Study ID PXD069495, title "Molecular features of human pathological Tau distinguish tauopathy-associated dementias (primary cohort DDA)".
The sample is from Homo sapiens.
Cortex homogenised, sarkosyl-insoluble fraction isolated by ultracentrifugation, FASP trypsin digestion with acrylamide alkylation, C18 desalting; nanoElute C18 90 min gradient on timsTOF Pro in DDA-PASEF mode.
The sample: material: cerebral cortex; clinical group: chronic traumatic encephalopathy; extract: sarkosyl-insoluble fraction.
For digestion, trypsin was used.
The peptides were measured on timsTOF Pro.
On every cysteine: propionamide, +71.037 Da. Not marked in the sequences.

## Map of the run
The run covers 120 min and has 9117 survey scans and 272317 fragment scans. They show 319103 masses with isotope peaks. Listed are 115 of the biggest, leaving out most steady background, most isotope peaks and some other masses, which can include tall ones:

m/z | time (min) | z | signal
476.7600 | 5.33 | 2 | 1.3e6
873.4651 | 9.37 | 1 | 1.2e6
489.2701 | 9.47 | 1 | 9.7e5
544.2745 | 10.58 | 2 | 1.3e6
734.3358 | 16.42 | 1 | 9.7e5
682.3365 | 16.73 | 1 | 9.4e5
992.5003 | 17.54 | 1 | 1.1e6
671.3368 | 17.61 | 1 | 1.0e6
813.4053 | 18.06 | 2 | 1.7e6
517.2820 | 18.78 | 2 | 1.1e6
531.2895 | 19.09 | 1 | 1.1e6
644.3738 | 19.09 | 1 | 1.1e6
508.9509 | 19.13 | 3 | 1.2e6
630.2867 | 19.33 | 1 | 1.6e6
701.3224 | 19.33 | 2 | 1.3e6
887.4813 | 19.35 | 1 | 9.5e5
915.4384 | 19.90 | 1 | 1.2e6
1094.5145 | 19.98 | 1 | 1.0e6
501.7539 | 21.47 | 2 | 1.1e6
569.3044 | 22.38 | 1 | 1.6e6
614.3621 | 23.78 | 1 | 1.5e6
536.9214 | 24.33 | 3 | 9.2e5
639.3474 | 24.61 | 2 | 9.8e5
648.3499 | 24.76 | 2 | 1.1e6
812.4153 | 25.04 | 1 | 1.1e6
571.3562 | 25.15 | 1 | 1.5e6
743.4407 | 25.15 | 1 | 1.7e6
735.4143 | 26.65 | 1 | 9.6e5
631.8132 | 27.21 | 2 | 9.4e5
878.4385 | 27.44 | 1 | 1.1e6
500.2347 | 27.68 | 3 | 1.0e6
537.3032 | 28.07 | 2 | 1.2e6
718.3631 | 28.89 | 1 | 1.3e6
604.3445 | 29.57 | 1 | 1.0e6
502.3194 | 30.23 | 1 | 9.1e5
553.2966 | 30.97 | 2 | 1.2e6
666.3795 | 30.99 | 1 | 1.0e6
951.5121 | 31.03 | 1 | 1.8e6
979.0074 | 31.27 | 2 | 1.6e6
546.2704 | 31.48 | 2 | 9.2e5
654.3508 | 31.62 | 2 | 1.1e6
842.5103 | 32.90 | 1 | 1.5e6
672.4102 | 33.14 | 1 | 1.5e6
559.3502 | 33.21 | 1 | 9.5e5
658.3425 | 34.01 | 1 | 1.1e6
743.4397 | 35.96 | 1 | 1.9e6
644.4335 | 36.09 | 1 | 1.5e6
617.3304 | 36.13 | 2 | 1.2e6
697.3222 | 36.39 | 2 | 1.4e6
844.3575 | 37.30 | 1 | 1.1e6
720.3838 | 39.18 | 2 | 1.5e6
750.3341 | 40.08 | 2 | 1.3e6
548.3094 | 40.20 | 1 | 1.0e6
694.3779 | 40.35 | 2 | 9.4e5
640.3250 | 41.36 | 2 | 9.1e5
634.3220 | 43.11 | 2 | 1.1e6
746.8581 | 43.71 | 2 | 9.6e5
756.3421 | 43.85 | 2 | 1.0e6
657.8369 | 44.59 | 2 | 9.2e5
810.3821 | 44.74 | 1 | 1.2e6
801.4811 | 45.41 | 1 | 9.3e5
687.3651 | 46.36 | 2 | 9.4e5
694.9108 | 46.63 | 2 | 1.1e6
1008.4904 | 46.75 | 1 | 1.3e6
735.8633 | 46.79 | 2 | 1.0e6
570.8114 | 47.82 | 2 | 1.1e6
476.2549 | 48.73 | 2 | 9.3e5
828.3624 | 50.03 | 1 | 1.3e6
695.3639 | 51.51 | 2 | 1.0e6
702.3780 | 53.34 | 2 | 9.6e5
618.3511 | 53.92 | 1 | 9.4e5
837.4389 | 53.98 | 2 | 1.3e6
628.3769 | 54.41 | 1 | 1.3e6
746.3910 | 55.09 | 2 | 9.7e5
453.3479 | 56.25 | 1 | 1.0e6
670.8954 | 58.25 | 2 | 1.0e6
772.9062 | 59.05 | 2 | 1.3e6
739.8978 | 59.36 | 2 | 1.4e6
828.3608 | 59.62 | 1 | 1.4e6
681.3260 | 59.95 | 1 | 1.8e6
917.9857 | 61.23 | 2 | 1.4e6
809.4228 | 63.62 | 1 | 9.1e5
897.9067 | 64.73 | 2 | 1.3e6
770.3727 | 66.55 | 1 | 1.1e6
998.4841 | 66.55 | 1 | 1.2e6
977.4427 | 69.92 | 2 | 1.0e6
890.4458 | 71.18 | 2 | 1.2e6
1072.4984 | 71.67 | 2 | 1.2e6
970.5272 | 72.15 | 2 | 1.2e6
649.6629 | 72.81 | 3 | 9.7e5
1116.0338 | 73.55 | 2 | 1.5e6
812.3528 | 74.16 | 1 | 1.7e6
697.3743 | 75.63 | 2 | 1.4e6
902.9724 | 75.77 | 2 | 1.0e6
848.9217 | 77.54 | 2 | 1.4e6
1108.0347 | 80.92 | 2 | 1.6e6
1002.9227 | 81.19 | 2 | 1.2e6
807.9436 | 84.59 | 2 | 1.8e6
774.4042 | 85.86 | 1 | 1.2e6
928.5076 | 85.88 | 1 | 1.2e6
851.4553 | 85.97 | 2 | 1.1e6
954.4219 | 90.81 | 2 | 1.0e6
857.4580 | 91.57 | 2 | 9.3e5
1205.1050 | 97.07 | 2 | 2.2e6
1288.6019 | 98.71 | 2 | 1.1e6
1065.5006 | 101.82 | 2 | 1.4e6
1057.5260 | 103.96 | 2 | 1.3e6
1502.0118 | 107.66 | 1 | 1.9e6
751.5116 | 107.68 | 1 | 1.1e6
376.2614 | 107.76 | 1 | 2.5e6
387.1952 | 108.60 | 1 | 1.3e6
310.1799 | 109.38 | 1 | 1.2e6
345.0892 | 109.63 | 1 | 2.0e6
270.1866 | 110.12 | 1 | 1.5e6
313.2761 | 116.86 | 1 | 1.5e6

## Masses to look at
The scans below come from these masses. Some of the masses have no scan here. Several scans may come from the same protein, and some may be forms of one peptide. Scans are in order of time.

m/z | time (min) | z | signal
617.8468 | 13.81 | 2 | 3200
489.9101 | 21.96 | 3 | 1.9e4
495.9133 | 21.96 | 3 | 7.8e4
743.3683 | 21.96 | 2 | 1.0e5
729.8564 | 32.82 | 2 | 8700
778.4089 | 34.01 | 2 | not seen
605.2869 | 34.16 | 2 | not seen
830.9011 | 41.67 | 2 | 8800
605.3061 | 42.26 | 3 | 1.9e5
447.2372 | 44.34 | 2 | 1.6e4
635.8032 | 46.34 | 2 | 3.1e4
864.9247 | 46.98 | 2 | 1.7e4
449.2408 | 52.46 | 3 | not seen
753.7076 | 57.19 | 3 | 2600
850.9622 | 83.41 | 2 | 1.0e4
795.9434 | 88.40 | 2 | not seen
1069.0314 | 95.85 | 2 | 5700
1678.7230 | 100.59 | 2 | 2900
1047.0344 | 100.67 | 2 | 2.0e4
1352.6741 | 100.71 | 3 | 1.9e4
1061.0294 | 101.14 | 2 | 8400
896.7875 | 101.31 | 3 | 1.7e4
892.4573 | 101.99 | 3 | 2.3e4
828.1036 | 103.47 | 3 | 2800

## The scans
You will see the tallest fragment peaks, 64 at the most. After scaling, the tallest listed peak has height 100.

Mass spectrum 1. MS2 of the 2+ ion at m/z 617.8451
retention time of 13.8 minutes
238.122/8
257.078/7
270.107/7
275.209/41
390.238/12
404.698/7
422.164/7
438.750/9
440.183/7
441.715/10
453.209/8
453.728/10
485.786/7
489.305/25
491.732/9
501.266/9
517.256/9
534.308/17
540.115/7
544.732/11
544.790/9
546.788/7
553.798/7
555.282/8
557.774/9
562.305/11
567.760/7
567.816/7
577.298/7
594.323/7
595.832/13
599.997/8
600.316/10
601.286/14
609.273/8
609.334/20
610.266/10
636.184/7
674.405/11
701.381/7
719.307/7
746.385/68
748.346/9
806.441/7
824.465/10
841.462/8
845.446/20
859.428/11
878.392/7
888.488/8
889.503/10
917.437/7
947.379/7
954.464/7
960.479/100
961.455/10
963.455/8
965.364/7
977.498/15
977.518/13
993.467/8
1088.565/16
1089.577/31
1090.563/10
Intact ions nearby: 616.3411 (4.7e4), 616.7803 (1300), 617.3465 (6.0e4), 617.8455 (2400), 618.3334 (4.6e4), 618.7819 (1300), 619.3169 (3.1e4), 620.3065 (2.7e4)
Fragment annotation:
b8 960.479
b6 746.385
y2 275.209
y4 489.305
b7 845.446
precursor-NH3++ 609.334
b4 534.308
b9 1088.565
y3 390.238
b9++ 544.790
y6 701.381
y8++ 485.786
Suggested sequence: TYLRPDVDKK
Match confidence: 99%
Other candidates: n/a
Protein: Double C2-like domain-containing protein alpha (DOC2A, Q14183) (or a close relative)

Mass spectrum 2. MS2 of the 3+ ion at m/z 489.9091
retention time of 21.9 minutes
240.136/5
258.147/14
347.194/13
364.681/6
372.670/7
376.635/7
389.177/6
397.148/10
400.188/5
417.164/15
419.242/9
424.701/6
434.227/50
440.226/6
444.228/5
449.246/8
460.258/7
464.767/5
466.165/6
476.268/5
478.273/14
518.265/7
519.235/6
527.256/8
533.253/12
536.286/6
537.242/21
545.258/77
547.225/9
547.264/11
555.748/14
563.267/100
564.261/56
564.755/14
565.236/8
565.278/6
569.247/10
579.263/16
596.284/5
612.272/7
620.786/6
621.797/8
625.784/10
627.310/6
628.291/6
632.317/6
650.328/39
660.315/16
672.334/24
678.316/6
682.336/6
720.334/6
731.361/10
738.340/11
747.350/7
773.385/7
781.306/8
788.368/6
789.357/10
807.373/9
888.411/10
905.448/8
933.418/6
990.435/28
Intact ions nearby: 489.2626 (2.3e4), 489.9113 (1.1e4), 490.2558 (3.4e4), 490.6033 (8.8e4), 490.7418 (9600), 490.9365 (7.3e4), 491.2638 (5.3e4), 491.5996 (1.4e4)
Fragment annotation:
y5 563.267
y5-H2O 545.258
y11++ 564.261
y4 434.227
y10 990.435
internal-ESAE 417.164
y11-NH3++ 555.748
b4 478.273
y2-H2O 258.147
y3 347.194
y7 731.361
b9-NH3 888.411
internal-HGSD 397.148
b8-NH3 789.357
b9 905.448
y12-NH3++ 612.272
b5-NH3 518.265
b4-H2O 460.258
y9 933.418
b7-NH3 720.334
b8-H2O 788.368
y12++ 620.786
b9-H2O++ 444.228
Suggested sequence: NIIHGSDS[Dehydrated]VESAEK
Match confidence: 75%
Other candidates: NIIHGS[Dehydrated]DSVESAEK (5%); NIIHGSD[Dehydrated]SVESAEK (5%)
The fragments leave the site open.
Protein: Nucleoside diphosphate kinase A (NME1, P15531)

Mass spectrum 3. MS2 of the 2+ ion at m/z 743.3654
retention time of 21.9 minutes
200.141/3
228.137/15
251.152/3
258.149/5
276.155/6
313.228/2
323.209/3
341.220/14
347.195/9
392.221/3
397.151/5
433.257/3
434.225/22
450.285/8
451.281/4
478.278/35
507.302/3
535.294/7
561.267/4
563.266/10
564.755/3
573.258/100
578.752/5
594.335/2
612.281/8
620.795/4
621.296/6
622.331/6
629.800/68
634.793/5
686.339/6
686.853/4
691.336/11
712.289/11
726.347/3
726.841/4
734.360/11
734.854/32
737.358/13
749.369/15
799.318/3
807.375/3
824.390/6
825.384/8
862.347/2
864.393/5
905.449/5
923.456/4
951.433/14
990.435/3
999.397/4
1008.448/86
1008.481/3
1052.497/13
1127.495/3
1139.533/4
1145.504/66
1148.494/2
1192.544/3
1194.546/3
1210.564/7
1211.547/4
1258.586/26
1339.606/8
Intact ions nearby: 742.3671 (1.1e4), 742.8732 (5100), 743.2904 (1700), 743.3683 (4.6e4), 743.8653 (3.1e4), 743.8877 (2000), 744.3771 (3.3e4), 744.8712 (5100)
Fragment annotation:
y11++ 573.258
y10 1008.448
y12++ 629.800
y11 1145.504
b4 478.278
precursor-NH3++ 734.854
y12 1258.586
y4 434.225
y7 749.369
b2 228.137
y9 951.433
b3 341.220
b7 737.358
b10 1052.497
precursor-H2O++ 734.360
y5 563.266
y3 347.195
b13 1339.606
a4 450.285
b12 1210.564
b5 535.294
b8 824.390
y2 276.155
y12-NH3++ 621.296
y13++ 686.339
b6 622.331
y8 864.393
b9-H2O 905.449
y2-H2O 258.149
y12-H2O++ 620.795
b11 1139.533
b9 923.456
b11-H2O++ 561.267
y11-H2O 1127.495
a5 507.302
internal-IH 251.152
b3-H2O 323.209
b8-NH3 807.375
b12-H2O 1192.544
a2 200.141
y10-H2O 990.435
a3 313.228
a6 594.335
Suggested sequence: NIIHGSDSVESAEK
Match confidence: 99%
Other candidates: n/a
Protein: Nucleoside diphosphate kinase A (NME1, P15531)

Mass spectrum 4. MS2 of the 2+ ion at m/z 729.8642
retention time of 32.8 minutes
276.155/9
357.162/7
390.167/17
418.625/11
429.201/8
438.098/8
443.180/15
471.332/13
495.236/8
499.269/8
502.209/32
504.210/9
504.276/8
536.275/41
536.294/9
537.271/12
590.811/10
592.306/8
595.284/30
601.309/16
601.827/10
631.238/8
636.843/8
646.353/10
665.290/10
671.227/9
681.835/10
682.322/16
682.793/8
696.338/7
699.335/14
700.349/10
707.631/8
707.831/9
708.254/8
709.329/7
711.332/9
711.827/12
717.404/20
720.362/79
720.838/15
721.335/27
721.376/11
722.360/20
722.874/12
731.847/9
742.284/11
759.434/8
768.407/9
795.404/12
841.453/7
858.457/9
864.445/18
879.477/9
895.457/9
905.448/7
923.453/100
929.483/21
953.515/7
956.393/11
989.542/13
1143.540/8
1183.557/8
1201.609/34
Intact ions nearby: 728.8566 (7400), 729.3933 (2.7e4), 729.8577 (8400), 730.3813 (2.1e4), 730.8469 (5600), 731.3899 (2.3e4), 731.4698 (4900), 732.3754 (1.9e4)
Fragment annotation:
b8 923.453
y4 536.275
b5 595.284
y7 864.445
internal-PYE 390.167
b6 682.322
b7 795.404
b6-NH3 665.290
y2 276.155
a8 895.457
b10 1183.557
b8-H2O 905.448
Suggested sequence: RPPEDSIQPYEK
Match confidence: 65%
Other candidates: n/a
Protein: UTP--glucose-1-phosphate uridylyltransferase (UGP2, Q16851), if the peptide is right

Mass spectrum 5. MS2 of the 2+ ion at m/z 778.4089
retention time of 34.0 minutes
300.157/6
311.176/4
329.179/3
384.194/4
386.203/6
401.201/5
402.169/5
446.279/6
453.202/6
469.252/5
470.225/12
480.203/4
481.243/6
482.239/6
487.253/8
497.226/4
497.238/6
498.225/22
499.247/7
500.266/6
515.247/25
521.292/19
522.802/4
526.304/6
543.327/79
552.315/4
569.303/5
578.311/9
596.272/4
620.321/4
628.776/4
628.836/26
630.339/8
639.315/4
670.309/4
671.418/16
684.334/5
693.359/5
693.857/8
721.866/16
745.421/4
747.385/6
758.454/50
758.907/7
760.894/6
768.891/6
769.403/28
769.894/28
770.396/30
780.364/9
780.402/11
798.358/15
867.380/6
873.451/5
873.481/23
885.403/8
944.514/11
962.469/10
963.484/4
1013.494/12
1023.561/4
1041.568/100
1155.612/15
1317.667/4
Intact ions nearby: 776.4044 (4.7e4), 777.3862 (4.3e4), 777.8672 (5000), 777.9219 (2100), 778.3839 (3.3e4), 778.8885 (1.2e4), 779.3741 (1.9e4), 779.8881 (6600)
Fragment annotation:
y10 1041.568
y5 543.327
y7 758.454
precursor-NH3++ 13C 770.396
precursor-H2O++ 769.403
precursor-NH3++ 769.894
y12++ 628.836
b5 515.247
y8 873.481
b5-NH3 498.225
y10++ 521.292
y14++ 721.866
y6 671.418
b8 798.358
y11 1155.612
b10 1013.494
y9 944.514
y11++ 578.311
b8-H2O 780.364
a5 487.253
b9 885.403
y13++ 13C 693.857
b3 300.157
y5-NH3 526.304
b9-H2O 867.380
b5-H2O 497.238
y4 446.279
y11-H2O++ 569.303
b4 401.201
y13++ 693.359
y10-H2O 1023.561
y12-NH3++ 620.321
Suggested sequence: LGETNPADSKPGTIR
Match confidence: 99%
Other candidates: n/a
Protein: Nucleoside diphosphate kinase A (NME1, P15531) (or a close relative)

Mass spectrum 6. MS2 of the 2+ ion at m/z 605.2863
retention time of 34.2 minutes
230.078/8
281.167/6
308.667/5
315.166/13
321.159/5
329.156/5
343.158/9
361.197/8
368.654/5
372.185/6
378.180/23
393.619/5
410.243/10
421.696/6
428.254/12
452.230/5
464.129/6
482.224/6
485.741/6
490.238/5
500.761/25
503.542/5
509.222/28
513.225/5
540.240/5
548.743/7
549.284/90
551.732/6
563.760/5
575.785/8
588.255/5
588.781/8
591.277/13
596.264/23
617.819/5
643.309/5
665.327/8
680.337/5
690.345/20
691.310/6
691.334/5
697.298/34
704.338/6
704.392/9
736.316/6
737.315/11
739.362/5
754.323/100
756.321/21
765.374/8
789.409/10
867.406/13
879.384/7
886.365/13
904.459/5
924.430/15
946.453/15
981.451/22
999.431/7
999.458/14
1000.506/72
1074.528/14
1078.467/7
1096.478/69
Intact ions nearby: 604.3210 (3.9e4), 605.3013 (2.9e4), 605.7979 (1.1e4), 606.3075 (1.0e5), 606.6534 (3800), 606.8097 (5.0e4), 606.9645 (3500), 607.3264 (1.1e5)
Fragment annotation:
y7 754.323
y11 1096.478
y6 697.298
y4 509.222
y3 378.180
y10 981.451
y9 924.430
a4 315.166
y8 867.406
b4 343.158
internal-N[Deamidated]GG 230.078
y11-H2O 1078.467
y11++ 548.743
y7-H2O 736.316
y10-H2O++ 482.224
y2 321.159
Suggested sequence: LN[Deamidated]GGLGTSMGCK
Match confidence: 99%
Other candidates: n/a
Protein: UTP--glucose-1-phosphate uridylyltransferase (UGP2, Q16851)

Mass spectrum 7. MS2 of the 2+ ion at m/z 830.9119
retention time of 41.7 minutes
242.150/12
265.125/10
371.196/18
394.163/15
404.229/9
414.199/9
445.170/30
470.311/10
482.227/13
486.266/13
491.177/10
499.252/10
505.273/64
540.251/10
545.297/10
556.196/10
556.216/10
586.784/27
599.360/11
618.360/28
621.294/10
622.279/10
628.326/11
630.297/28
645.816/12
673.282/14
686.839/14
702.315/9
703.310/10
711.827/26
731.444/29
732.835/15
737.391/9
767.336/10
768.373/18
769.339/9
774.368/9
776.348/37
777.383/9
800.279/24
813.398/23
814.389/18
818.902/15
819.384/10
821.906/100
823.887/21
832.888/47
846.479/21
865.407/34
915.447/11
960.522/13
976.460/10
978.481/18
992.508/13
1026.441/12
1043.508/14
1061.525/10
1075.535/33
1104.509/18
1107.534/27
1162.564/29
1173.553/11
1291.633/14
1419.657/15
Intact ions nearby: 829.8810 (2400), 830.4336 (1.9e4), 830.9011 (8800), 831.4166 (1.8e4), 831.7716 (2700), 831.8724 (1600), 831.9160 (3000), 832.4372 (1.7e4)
Fragment annotation:
precursor-H2O++ 821.906
y4 505.273
y9 1075.535
internal-QSDN 445.170
y10 1162.564
y6 731.444
y5 618.360
y7 846.479
b3 371.196
y12 1419.657
b4-NH3 482.227
y8 960.522
y11++ 645.816
b2 242.150
b9-NH3 1026.441
b4 499.252
y3 404.229
Suggested sequence: QLEQSDNDLLTQTR
Match confidence: 99%
Other candidates: n/a
Protein: Isoform 3 of RUN and FYVE domain-containing protein 2 (RUFY2, Q8WXA3-4)

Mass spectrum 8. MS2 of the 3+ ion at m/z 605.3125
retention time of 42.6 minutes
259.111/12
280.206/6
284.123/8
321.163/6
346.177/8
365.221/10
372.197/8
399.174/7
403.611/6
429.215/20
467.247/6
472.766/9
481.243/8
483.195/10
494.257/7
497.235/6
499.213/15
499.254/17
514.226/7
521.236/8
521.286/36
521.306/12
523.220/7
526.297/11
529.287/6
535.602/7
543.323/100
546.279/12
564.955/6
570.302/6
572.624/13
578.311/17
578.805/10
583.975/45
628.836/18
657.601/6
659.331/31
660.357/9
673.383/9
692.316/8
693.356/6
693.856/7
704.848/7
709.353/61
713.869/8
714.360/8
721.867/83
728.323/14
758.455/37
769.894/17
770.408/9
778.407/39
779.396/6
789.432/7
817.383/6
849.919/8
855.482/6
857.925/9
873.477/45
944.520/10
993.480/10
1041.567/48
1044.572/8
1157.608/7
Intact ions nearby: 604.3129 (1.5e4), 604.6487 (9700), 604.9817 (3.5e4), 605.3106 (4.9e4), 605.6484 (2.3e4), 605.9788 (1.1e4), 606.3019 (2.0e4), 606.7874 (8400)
Relative to scan 5, the neutral mass is about 258.11 Da heavier. The peaks in common include that scan's y8, y9, y10, y10++, y11++, y12++, y13++ and y14++.
Fragment annotation:
y5 543.323
y14++ 721.867
y10 1041.567
y8 873.477
y15++ 778.407
y7 758.455
y10++ 521.286
b4 429.215
y12++ 628.836
y11++ 578.311
y15-NH3++ 769.894
internal-PADSK 499.254
b2 259.111
y5-NH3 526.297
y9 944.520
y9++ 472.766
b3 372.197
internal-PAD 284.123
y13++ 13C 693.856
y8-H2O 855.482
y13++ 693.356
Suggested sequence: [Formyl]-VMLGETNPADSKPGTIR
Match confidence: 80%
Other candidates: n/a
Protein: Nucleoside diphosphate kinase A (NME1, P15531) (or a close relative), if the peptide is right

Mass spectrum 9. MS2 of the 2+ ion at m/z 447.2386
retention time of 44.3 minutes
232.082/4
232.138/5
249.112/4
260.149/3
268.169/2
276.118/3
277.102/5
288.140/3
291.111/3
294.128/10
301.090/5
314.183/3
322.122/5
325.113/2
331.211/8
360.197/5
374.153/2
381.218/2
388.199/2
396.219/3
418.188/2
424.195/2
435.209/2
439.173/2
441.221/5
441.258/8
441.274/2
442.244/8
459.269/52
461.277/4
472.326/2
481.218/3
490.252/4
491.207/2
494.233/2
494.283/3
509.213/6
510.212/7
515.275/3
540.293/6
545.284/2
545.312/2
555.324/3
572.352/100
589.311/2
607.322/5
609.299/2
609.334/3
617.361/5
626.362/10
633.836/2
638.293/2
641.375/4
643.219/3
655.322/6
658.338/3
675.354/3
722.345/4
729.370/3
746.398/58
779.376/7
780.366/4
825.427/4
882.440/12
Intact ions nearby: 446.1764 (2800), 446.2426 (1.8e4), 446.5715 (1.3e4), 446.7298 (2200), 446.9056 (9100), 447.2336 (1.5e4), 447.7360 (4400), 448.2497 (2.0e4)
Fragment annotation:
y5 572.352
y6 746.398
y4 459.269
a2 294.128
y4-H2O 441.258
y4-NH3 442.244
y3 331.211
b2 322.122
y2 232.138
y6-NH3 729.370
y5-NH3 555.324
internal-CI 288.140
y3-NH3 314.183
b3 435.209
Suggested sequence: FCIQVGR
Match confidence: 99%
Other candidates: n/a
Protein: Nucleoside diphosphate kinase A (NME1, P15531) (or a close relative)

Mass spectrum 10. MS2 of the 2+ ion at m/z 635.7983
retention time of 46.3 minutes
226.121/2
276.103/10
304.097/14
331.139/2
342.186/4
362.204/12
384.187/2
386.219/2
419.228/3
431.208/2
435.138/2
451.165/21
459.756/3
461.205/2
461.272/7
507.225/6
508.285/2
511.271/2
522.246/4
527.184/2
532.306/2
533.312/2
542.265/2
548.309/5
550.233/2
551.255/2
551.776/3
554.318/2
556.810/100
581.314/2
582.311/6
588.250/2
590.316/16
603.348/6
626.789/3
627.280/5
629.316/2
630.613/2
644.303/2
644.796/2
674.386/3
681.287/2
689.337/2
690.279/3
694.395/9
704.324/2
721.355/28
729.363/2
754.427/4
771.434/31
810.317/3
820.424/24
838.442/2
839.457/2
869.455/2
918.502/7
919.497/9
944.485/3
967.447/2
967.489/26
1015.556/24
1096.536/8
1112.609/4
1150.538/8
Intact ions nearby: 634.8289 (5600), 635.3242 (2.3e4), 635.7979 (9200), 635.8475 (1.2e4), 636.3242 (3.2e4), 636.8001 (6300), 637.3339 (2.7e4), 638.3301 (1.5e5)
Fragment annotation:
y6 721.355
y8 967.489
y7 820.424
b3 451.165
y5 590.316
b2 304.097
y3 362.204
a2 276.103
y9 1096.536
y4 461.272
internal-EFVM 507.225
precursor-NH3++ 627.280
precursor-H2O++ 626.789
b6 810.317
y6-NH3 704.324
b4 550.233
internal-MEVT 461.205
Suggested sequence: CEFVMEVTNK
Match confidence: 99%
Other candidates: n/a
Protein: UTP--glucose-1-phosphate uridylyltransferase (UGP2, Q16851)

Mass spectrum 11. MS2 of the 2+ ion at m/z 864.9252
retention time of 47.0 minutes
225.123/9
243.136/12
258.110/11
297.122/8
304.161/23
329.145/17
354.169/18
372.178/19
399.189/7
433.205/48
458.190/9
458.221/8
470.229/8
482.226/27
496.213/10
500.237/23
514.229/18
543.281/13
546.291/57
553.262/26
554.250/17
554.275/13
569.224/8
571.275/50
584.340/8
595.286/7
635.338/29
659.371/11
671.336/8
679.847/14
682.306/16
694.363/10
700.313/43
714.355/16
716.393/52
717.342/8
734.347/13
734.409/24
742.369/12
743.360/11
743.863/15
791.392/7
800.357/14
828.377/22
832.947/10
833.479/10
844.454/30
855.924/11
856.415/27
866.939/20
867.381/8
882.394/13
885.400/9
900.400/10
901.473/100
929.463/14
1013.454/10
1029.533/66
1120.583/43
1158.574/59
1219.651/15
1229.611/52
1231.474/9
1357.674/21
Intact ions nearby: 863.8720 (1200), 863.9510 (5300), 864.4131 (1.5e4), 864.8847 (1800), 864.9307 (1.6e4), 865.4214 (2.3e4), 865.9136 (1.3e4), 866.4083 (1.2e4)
Fragment annotation:
y8 901.473
y9 1029.533
y10 1158.574
y4 546.291
y6 716.393
y11 1229.611
b5 571.275
y3 433.205
b6 700.313
y7 844.454
precursor-NH3++ 856.415
b4-H2O 482.226
b5-H2O 553.262
y2 304.161
b4 500.237
b7 828.377
y12 1357.674
b3 372.178
b3-H2O 354.169
internal-EQA 329.145
b5-NH3 554.250
b6-H2O 682.306
y13++ 743.863
a5 543.281
b2 243.136
precursor-H2O++ 855.924
y5 659.371
internal-EQ 258.110
b9 1013.454
internal-EQAE 458.190
b8 885.400
b2-H2O 225.123
b8-H2O 867.381
y14-H2O++ 791.392
Suggested sequence: ELEQAEQGQGLLEER
Match confidence: 99%
Other candidates: n/a
Protein: Double C2-like domain-containing protein alpha (DOC2A, Q14183)

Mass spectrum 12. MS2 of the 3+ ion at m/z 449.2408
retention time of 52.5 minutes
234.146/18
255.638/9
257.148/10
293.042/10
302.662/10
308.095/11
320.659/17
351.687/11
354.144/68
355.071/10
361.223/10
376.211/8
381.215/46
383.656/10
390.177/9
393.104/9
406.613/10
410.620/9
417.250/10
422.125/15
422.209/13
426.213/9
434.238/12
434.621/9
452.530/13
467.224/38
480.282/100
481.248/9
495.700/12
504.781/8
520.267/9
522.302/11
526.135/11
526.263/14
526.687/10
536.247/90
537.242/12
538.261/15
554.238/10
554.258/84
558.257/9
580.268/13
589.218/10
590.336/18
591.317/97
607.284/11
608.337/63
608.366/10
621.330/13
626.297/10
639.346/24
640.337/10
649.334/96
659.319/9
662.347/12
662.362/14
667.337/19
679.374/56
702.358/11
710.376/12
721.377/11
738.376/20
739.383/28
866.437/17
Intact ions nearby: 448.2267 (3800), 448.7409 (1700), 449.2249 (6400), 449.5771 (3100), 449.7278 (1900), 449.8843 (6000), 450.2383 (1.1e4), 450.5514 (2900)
Fragment annotation:
y4 480.282
y5-NH3 591.317
b6-H2O 649.334
b5-H2O 536.247
b5 554.258
b3 354.144
y5 608.337
y6 679.374
y3 381.215
b4 467.224
a6 639.346
b7 738.376
b6 667.337
y5-H2O 590.336
y2 234.146
b8 866.437
a5 526.263
y11-NH3++ 621.330
y6-NH3 662.347
Suggested sequence: SEHISLAQVFSK
Match confidence: 99%
Other candidates: n/a
Protein: ATP-binding cassette sub-family A member 2 (ABCA2, Q9BZC7)

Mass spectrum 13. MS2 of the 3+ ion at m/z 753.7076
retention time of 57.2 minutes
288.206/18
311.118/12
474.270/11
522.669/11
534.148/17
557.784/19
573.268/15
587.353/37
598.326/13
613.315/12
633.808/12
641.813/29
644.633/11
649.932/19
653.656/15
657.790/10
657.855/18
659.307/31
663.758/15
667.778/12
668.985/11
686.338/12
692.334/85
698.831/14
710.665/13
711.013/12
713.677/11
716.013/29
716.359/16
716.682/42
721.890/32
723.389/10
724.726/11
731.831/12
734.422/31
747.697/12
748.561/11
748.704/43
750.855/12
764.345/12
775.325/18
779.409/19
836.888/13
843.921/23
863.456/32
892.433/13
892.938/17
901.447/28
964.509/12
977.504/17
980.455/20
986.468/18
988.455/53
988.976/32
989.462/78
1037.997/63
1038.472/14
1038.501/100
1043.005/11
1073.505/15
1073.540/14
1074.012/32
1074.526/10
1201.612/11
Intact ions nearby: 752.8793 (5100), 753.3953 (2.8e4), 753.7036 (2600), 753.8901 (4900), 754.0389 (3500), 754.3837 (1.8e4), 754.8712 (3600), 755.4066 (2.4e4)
Fragment annotation:
y17++ 13C 1038.501
y17+++ 692.334
y17++ 1037.997
y16++ 988.455
y5 587.353
y12++ 721.890
y7 863.456
y18++ 13C 1074.012
y6 734.422
b11++ 641.813
y18+++ 716.013
y15++ 901.447
y14++ 843.921
y13++ 779.409
y9++ 557.784
y11++ 657.855
y2 288.206
b17++ 986.468
y8 977.504
internal-CDED 534.148
y15-NH3++ 892.938
b5 573.268
y18++ 1073.505
b12++ 698.831
y15-H2O++ 892.433
b14++ 836.888
precursor-H2O+++ 747.697
y4 474.270
b18++ 1043.005
y10 1201.612
Suggested sequence: IAVCDEDKLSHNEFIGEIR
Match confidence: 99%
Other candidates: n/a
Protein: Double C2-like domain-containing protein alpha (DOC2A, Q14183)

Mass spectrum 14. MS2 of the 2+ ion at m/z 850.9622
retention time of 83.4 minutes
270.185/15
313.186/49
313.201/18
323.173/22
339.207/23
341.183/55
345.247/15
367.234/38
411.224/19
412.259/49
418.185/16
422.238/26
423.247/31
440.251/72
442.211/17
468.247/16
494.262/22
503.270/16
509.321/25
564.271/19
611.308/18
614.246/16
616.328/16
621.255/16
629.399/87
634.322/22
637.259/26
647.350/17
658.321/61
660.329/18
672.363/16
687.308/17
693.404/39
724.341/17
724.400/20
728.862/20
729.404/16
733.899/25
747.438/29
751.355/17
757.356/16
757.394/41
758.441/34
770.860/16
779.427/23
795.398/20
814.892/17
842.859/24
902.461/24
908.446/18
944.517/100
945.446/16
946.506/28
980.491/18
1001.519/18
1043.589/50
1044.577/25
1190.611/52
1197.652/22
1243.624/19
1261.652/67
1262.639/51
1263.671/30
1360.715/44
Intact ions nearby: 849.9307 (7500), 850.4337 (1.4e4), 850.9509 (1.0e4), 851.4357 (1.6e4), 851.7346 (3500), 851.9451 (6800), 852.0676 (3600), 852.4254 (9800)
Fragment annotation:
y8 944.517
y6 629.399
b5 440.251
y11 1261.652
b7 658.321
b4 341.183
y10 1190.611
y9 1043.589
a4 313.186
y12 1360.715
b8 757.394
internal-PVVA 367.234
y7 758.441
b5-H2O 422.238
b4-H2O 323.173
y12-NH3++ 672.363
y3 345.247
Suggested sequence: SGPVVAM[Oxidation]VWEGLNVVK
Match confidence: 99%
Other candidates: n/a
Protein: Nucleoside diphosphate kinase A (NME1, P15531) (or a close relative)

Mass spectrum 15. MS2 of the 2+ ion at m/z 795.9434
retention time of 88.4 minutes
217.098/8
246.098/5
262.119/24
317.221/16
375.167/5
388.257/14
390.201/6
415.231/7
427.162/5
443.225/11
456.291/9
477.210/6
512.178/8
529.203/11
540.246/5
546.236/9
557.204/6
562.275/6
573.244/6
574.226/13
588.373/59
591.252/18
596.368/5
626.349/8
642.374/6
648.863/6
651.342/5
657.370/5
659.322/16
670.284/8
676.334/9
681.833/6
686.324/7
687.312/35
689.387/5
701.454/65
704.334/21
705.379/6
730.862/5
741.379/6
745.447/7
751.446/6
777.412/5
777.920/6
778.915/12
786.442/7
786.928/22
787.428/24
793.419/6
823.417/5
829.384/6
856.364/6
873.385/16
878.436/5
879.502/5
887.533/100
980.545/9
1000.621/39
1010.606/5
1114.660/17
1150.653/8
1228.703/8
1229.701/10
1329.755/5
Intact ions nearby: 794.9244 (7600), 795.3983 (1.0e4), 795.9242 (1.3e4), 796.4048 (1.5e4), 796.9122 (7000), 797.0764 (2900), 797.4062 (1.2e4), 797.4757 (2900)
Fragment annotation:
y8 887.533
y7 701.454
y6 588.373
y9 1000.621
b6-NH3 687.312
b2 262.119
precursor-NH3++ 787.428
precursor-H2O++ 786.928
b6 704.334
b5 591.252
y10 1114.660
b7-NH3 873.385
y3 317.221
y4 388.257
b5-NH3 574.226
internal-TNNL 443.225
y11 13C 1229.701
y11 1228.703
b6-H2O 686.324
b4 477.210
b5-H2O 573.244
y12 1329.755
Suggested sequence: FNTNNLWISLAAVK
Match confidence: 99%
Other candidates: n/a
Protein: UTP--glucose-1-phosphate uridylyltransferase (UGP2, Q16851)

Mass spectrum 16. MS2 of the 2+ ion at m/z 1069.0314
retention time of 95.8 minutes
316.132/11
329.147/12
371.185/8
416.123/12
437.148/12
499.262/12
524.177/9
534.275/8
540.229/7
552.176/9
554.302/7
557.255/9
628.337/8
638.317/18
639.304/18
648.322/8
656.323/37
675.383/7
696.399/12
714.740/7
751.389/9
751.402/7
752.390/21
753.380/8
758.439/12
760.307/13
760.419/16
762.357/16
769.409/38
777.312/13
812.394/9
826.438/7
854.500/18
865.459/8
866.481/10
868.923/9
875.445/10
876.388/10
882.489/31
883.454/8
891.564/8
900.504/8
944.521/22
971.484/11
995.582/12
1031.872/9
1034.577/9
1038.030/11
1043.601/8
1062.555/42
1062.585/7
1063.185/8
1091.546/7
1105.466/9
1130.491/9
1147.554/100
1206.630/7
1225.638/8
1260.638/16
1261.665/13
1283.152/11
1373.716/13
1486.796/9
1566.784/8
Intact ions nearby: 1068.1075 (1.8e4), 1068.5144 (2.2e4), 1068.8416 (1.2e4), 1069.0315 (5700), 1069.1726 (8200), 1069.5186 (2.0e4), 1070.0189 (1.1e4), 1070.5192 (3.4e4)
Fragment annotation:
y8 944.521
b7 777.312
b7-NH3 760.307
y11 1261.665
b3 437.148
y7 758.439
b8 876.388
b4 524.177
y9 1043.601
Suggested sequence: [Formyl]-YMNSGPVVAM[Oxidation]VWEGLNVVK
Match confidence: 40%
Other candidates: n/a
Protein: a variant or close relative of Nucleoside diphosphate kinase A (NME1, P15531), if the peptide is right

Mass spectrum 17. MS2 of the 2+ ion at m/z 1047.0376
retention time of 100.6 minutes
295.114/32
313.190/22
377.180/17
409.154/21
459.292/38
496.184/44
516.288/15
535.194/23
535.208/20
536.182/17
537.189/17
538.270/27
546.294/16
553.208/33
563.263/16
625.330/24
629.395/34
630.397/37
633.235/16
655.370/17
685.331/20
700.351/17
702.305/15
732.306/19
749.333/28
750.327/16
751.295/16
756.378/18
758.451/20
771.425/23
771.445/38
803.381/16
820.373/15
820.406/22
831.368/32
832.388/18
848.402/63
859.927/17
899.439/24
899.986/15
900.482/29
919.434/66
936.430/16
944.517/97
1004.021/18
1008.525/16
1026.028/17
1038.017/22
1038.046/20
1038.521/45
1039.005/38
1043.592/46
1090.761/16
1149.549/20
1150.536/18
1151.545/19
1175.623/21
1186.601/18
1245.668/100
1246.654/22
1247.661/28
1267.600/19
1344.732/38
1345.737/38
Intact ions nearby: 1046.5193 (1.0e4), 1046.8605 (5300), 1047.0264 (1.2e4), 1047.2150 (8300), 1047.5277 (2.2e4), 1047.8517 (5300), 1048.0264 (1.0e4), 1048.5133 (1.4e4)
Against scan 14, this peptide measures about 392.15 Da heavier. The peaks in common include that scan's y6, y7, y8 and y9. Moved by the same mass: that scan's b8 to 1149.549 (b11 here).
Fragment annotation:
y11 1245.668
y8 944.517
b9 919.434
b8 848.402
y9 1043.592
precursor-NH3++ 1038.521
b4 496.184
y12 13C 1345.737
y4 459.292
y12 1344.732
y6 629.395
b5 553.208
b2 295.114
b8-NH3 831.368
y17++ 13C 900.482
b7 749.333
b5-H2O 535.194
internal-NVV 313.190
precursor-H2O++ 1038.017
a8 820.406
b3 409.154
b11 1149.549
y7 758.451
b7-NH3 732.306
b5-NH3 536.182
b6-NH3 633.235
y17++ 899.986
Suggested sequence: YMNSGPVVAMVWEGLNVVK
Match confidence: 99%
Other candidates: n/a
Protein: a variant or close relative of Nucleoside diphosphate kinase A (NME1, P15531)

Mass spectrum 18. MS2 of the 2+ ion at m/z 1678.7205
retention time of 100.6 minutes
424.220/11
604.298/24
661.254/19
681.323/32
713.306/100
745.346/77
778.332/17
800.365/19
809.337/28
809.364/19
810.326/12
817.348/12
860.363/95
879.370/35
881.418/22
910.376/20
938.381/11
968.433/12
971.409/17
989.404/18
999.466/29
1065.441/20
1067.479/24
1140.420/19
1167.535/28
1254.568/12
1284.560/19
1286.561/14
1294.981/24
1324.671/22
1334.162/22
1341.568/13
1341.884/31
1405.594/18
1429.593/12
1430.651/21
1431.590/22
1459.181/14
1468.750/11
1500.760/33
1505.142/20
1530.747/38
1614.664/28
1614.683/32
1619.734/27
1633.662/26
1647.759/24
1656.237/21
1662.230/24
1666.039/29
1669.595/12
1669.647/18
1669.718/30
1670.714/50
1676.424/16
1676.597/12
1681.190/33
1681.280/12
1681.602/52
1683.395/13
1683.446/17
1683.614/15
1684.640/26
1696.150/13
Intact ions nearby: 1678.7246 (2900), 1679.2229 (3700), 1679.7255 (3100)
Fragment annotation: nothing assigned
Suggested sequence: no peptide assigned
Seems to contain ions of: YWTVGSDSAVTSSGDTPVDFFFEFCDYNK, 2+, precursor 1678.22. Ions: y3 424.220, y6 860.363, y7 989.404, b11 1167.535, b12 1254.568, b16 1614.683

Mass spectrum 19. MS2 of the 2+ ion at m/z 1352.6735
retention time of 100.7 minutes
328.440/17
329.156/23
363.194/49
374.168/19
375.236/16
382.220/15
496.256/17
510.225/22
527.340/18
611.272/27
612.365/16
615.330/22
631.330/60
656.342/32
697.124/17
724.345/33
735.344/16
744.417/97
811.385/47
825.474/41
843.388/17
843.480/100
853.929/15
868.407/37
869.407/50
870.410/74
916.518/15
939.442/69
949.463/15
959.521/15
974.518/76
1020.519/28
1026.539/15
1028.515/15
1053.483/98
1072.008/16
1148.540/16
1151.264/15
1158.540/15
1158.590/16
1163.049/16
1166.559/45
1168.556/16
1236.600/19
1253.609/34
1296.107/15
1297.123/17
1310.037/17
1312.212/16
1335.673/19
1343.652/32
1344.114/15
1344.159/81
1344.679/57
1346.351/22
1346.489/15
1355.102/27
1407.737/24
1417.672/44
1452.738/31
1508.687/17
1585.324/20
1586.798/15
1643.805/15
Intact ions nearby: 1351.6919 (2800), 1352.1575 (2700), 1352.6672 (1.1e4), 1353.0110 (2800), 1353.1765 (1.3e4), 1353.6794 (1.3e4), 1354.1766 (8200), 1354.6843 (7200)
Fragment annotation:
b8 843.480
y10 1053.483
b7 744.417
precursor-NH3++ 1344.159
b9 974.518
y9 939.442
b6 631.330
y3 363.194
y7 811.385
y11 1166.559
b8-H2O 825.474
y8 868.407
y12 1253.609
y6 724.345
precursor-H2O++ 1343.652
y5 611.272
y4 510.225
y12-NH3 1236.600
y11-H2O 1148.540
b11-NH3 1158.590
y15 1643.805
y19-H2O++ 1028.515
Suggested sequence: TTSDLLLVMSNLYSLNAGSLTM[Oxidation]SEK
Match confidence: 99%
Other candidates: n/a
Protein: UTP--glucose-1-phosphate uridylyltransferase (UGP2, Q16851)

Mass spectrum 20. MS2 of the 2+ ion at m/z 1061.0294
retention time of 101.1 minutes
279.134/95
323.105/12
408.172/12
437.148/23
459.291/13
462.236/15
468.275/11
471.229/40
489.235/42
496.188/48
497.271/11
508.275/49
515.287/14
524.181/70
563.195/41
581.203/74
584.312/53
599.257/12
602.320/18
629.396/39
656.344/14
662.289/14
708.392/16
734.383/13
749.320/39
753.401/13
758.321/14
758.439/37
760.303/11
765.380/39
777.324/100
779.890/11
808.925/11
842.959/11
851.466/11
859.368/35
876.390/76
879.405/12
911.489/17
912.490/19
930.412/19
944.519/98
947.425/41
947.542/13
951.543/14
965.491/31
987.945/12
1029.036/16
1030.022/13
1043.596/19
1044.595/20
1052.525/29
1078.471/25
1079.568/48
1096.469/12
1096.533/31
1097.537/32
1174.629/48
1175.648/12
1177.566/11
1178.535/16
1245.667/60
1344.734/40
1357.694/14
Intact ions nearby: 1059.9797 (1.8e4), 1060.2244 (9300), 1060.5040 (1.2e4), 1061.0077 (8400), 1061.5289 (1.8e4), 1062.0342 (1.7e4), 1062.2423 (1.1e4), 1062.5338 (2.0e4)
Compared with scan 17, this peptide measures about 27.98 Da heavier. The peaks in common include that scan's y4, y6, y7, y8, y9, y11 and y12. Shifted by that mass: that scan's b2 to 323.105, b3 to 437.148, b5 to 581.203, b7 to 777.324, b8 to 876.390.
Fragment annotation:
b7 777.324
y8 944.519
b8 876.390
b5 581.203
b4 524.181
y11 1245.667
y10 1174.629
a4 496.188
b5-H2O 563.195
b9 947.425
y12 1344.734
y6 629.396
y7 758.439
b8-NH3 859.368
y18++ 965.491
precursor-NH3++ 1052.525
b10 1078.471
b3 437.148
y9 13C 1044.595
y9 1043.596
b9-NH3 930.412
y4 459.291
b2 323.105
y16++ 842.959
b7-NH3 760.303
Suggested sequence: [Formyl]-YMNSGPVVAMVWEGLNVVK
Match confidence: 85%
Other candidates: n/a
Protein: a variant or close relative of Nucleoside diphosphate kinase A (NME1, P15531)

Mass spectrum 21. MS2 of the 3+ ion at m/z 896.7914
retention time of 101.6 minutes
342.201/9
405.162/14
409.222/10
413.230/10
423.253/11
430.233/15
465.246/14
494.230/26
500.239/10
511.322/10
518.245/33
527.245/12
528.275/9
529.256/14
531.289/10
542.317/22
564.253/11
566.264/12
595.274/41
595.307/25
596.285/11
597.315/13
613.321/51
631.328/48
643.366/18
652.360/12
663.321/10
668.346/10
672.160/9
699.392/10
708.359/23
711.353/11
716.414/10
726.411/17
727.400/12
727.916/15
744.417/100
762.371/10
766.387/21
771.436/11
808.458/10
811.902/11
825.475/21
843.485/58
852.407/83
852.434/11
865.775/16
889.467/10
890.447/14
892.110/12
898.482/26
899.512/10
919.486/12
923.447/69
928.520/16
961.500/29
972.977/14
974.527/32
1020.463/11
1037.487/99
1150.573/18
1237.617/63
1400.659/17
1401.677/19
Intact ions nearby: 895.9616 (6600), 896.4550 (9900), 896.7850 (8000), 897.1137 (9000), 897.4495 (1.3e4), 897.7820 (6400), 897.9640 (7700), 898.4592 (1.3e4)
Relative to scan 19, the neutral mass is about 15.98 Da lighter. Recurring here: that scan's b6, b7, b8 and b9. Shifted by that mass: scan 19's y6 to 708.359, y8 to 852.407, y9 to 923.447, y10 to 1037.487, y11 to 1150.573.
Fragment annotation:
b7 744.417
y10 1037.487
y8 852.407
y9 923.447
y12 1237.617
b8 843.485
b6-H2O 613.321
b6 631.328
y5 595.274
b5 518.245
b9 974.527
y4 494.230
y6 708.359
b8-H2O 825.475
y11 1150.573
y13 1400.659
b7-H2O 726.411
b4 405.162
y18++ 972.977
y10-NH3 1020.463
a7 716.414
b5-H2O 500.239
internal-DLL 342.201
Suggested sequence: TTSDLLLVMSNLYSLNAGSLTMSEK
Match confidence: 99%
Other candidates: n/a
Protein: UTP--glucose-1-phosphate uridylyltransferase (UGP2, Q16851)

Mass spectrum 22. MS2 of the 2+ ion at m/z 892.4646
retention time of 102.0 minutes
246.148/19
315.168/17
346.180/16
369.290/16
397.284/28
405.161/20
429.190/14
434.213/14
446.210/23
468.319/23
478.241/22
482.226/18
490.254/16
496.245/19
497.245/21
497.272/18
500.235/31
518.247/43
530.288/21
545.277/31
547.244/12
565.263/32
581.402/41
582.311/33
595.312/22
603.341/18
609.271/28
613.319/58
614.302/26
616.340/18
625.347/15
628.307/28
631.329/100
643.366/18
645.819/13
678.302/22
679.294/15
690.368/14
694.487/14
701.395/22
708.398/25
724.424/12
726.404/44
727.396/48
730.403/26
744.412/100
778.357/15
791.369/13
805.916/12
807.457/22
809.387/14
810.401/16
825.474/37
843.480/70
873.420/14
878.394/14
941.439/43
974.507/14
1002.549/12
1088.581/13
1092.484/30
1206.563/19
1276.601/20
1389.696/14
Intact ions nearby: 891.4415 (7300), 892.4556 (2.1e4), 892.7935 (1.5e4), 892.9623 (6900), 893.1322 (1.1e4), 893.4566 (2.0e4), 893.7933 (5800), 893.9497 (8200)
Relative to scan 21, the neutral mass is about 904.44 Da lighter. Recurring here: scan 21's b4, b5, b6, b7 and b8.
Fragment annotation:
b6 631.329
b7 744.412
b8 843.480
b6-H2O 613.319
b7-H2O 726.404
y8 941.439
b5 518.247
b8-H2O 825.474
b5-H2O 500.235
internal-MSNL 446.210
b4 405.161
y4 496.245
y2 246.148
y3-H2O 315.168
y7 810.401
Suggested sequence: TTSDLLLVMSNLYSLN
Match confidence: 99%
Other candidates: n/a
Protein: UTP--glucose-1-phosphate uridylyltransferase (UGP2, Q16851)

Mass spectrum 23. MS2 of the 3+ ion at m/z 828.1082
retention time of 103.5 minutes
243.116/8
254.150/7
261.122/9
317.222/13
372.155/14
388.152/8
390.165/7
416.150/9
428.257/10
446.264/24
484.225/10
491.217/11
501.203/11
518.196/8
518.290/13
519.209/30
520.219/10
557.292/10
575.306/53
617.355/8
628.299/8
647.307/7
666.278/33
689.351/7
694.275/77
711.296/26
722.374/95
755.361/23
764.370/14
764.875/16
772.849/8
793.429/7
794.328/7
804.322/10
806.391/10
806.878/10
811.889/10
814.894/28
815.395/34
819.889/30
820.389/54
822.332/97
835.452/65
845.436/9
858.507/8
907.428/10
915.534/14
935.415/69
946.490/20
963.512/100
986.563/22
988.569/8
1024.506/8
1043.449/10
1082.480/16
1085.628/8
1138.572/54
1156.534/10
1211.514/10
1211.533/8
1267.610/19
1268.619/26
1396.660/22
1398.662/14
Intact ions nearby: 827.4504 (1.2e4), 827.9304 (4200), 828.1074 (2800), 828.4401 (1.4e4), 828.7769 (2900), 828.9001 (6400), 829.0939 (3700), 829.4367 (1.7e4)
Fragment annotation:
y15-NH3++ 835.452
y9 986.563
y8 915.534
y4 518.290
b10 1024.506
y7 858.507
y5 617.355
y10 1085.628
Suggested sequence: AAVPAWEAVEMEIVAGQLVTEIR
Match confidence: 90%
Other candidates: n/a
Protein: Epididymis-specific alpha-mannosidase (MAN2B2, Q9Y2E5)

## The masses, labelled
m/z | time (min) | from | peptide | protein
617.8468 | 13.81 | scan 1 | TYLRPDVDKK | DOC2A (or a close relative)
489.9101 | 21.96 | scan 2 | NIIHGSDS[Dehydrated]VESAEK (site uncertain) | NME1
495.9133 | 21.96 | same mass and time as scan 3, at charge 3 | NIIHGSDSVESAEK | NME1
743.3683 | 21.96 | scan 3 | NIIHGSDSVESAEK | NME1
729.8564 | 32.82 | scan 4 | RPPEDSIQPYEK (uncertain) | UGP2, if the peptide is right
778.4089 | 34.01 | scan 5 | LGETNPADSKPGTIR | NME1 (or a close relative)
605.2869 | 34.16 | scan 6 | LN[Deamidated]GGLGTSMGCK | UGP2
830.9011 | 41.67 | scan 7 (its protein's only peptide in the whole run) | QLEQSDNDLLTQTR | RUFY2 (rests on one peptide)
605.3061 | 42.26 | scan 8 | [Formyl]-VMLGETNPADSKPGTIR (uncertain) | NME1 (or a close relative), if the peptide is right
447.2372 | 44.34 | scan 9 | FCIQVGR | NME1 (or a close relative)
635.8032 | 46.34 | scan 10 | CEFVMEVTNK | UGP2
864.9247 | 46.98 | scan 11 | ELEQAEQGQGLLEER | DOC2A
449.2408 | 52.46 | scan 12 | SEHISLAQVFSK | ABCA2
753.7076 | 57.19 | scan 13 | IAVCDEDKLSHNEFIGEIR | DOC2A
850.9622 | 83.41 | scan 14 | SGPVVAM[Oxidation]VWEGLNVVK | NME1 (or a close relative)
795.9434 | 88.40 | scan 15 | FNTNNLWISLAAVK | UGP2
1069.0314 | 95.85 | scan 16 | [Formyl]-YMNSGPVVAM[Oxidation]VWEGLNVVK (only a guess) | a variant or close relative of NME1, if the peptide is right
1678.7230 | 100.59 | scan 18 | unknown | -
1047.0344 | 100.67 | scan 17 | YMNSGPVVAMVWEGLNVVK | a variant or close relative of NME1
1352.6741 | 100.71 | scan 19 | TTSDLLLVMSNLYSLNAGSLTM[Oxidation]SEK | UGP2
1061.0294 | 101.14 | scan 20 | [Formyl]-YMNSGPVVAMVWEGLNVVK | a variant or close relative of NME1
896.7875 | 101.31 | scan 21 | TTSDLLLVMSNLYSLNAGSLTMSEK | UGP2
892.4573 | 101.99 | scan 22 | TTSDLLLVMSNLYSLN | UGP2
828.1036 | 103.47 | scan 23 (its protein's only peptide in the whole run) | AAVPAWEAVEMEIVAGQLVTEIR | MAN2B2 (rests on one peptide)

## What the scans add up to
- Scans 1, 11 and 13: 3 peptides of Double C2-like domain-containing protein alpha (DOC2A, Q14183). These scans cover residues 177-195, 238-252 and 293-302 of its 400 residues. 1 of the peptides could also come from a close relative.
- Scans 2, 3, 5, 9, 14, 17 and 20: 5 peptides of Nucleoside diphosphate kinase A (NME1, P15531) or of its close relatives. Scans 8 and 16 may belong here too.
- Scans 6, 10, 15, 19, 21 and 22: 5 peptides of UTP--glucose-1-phosphate uridylyltransferase (UGP2, Q16851). These scans cover residues 113-124, 276-285, 327-340 and 397-421 of its 508 residues. Scan 4 may belong here too.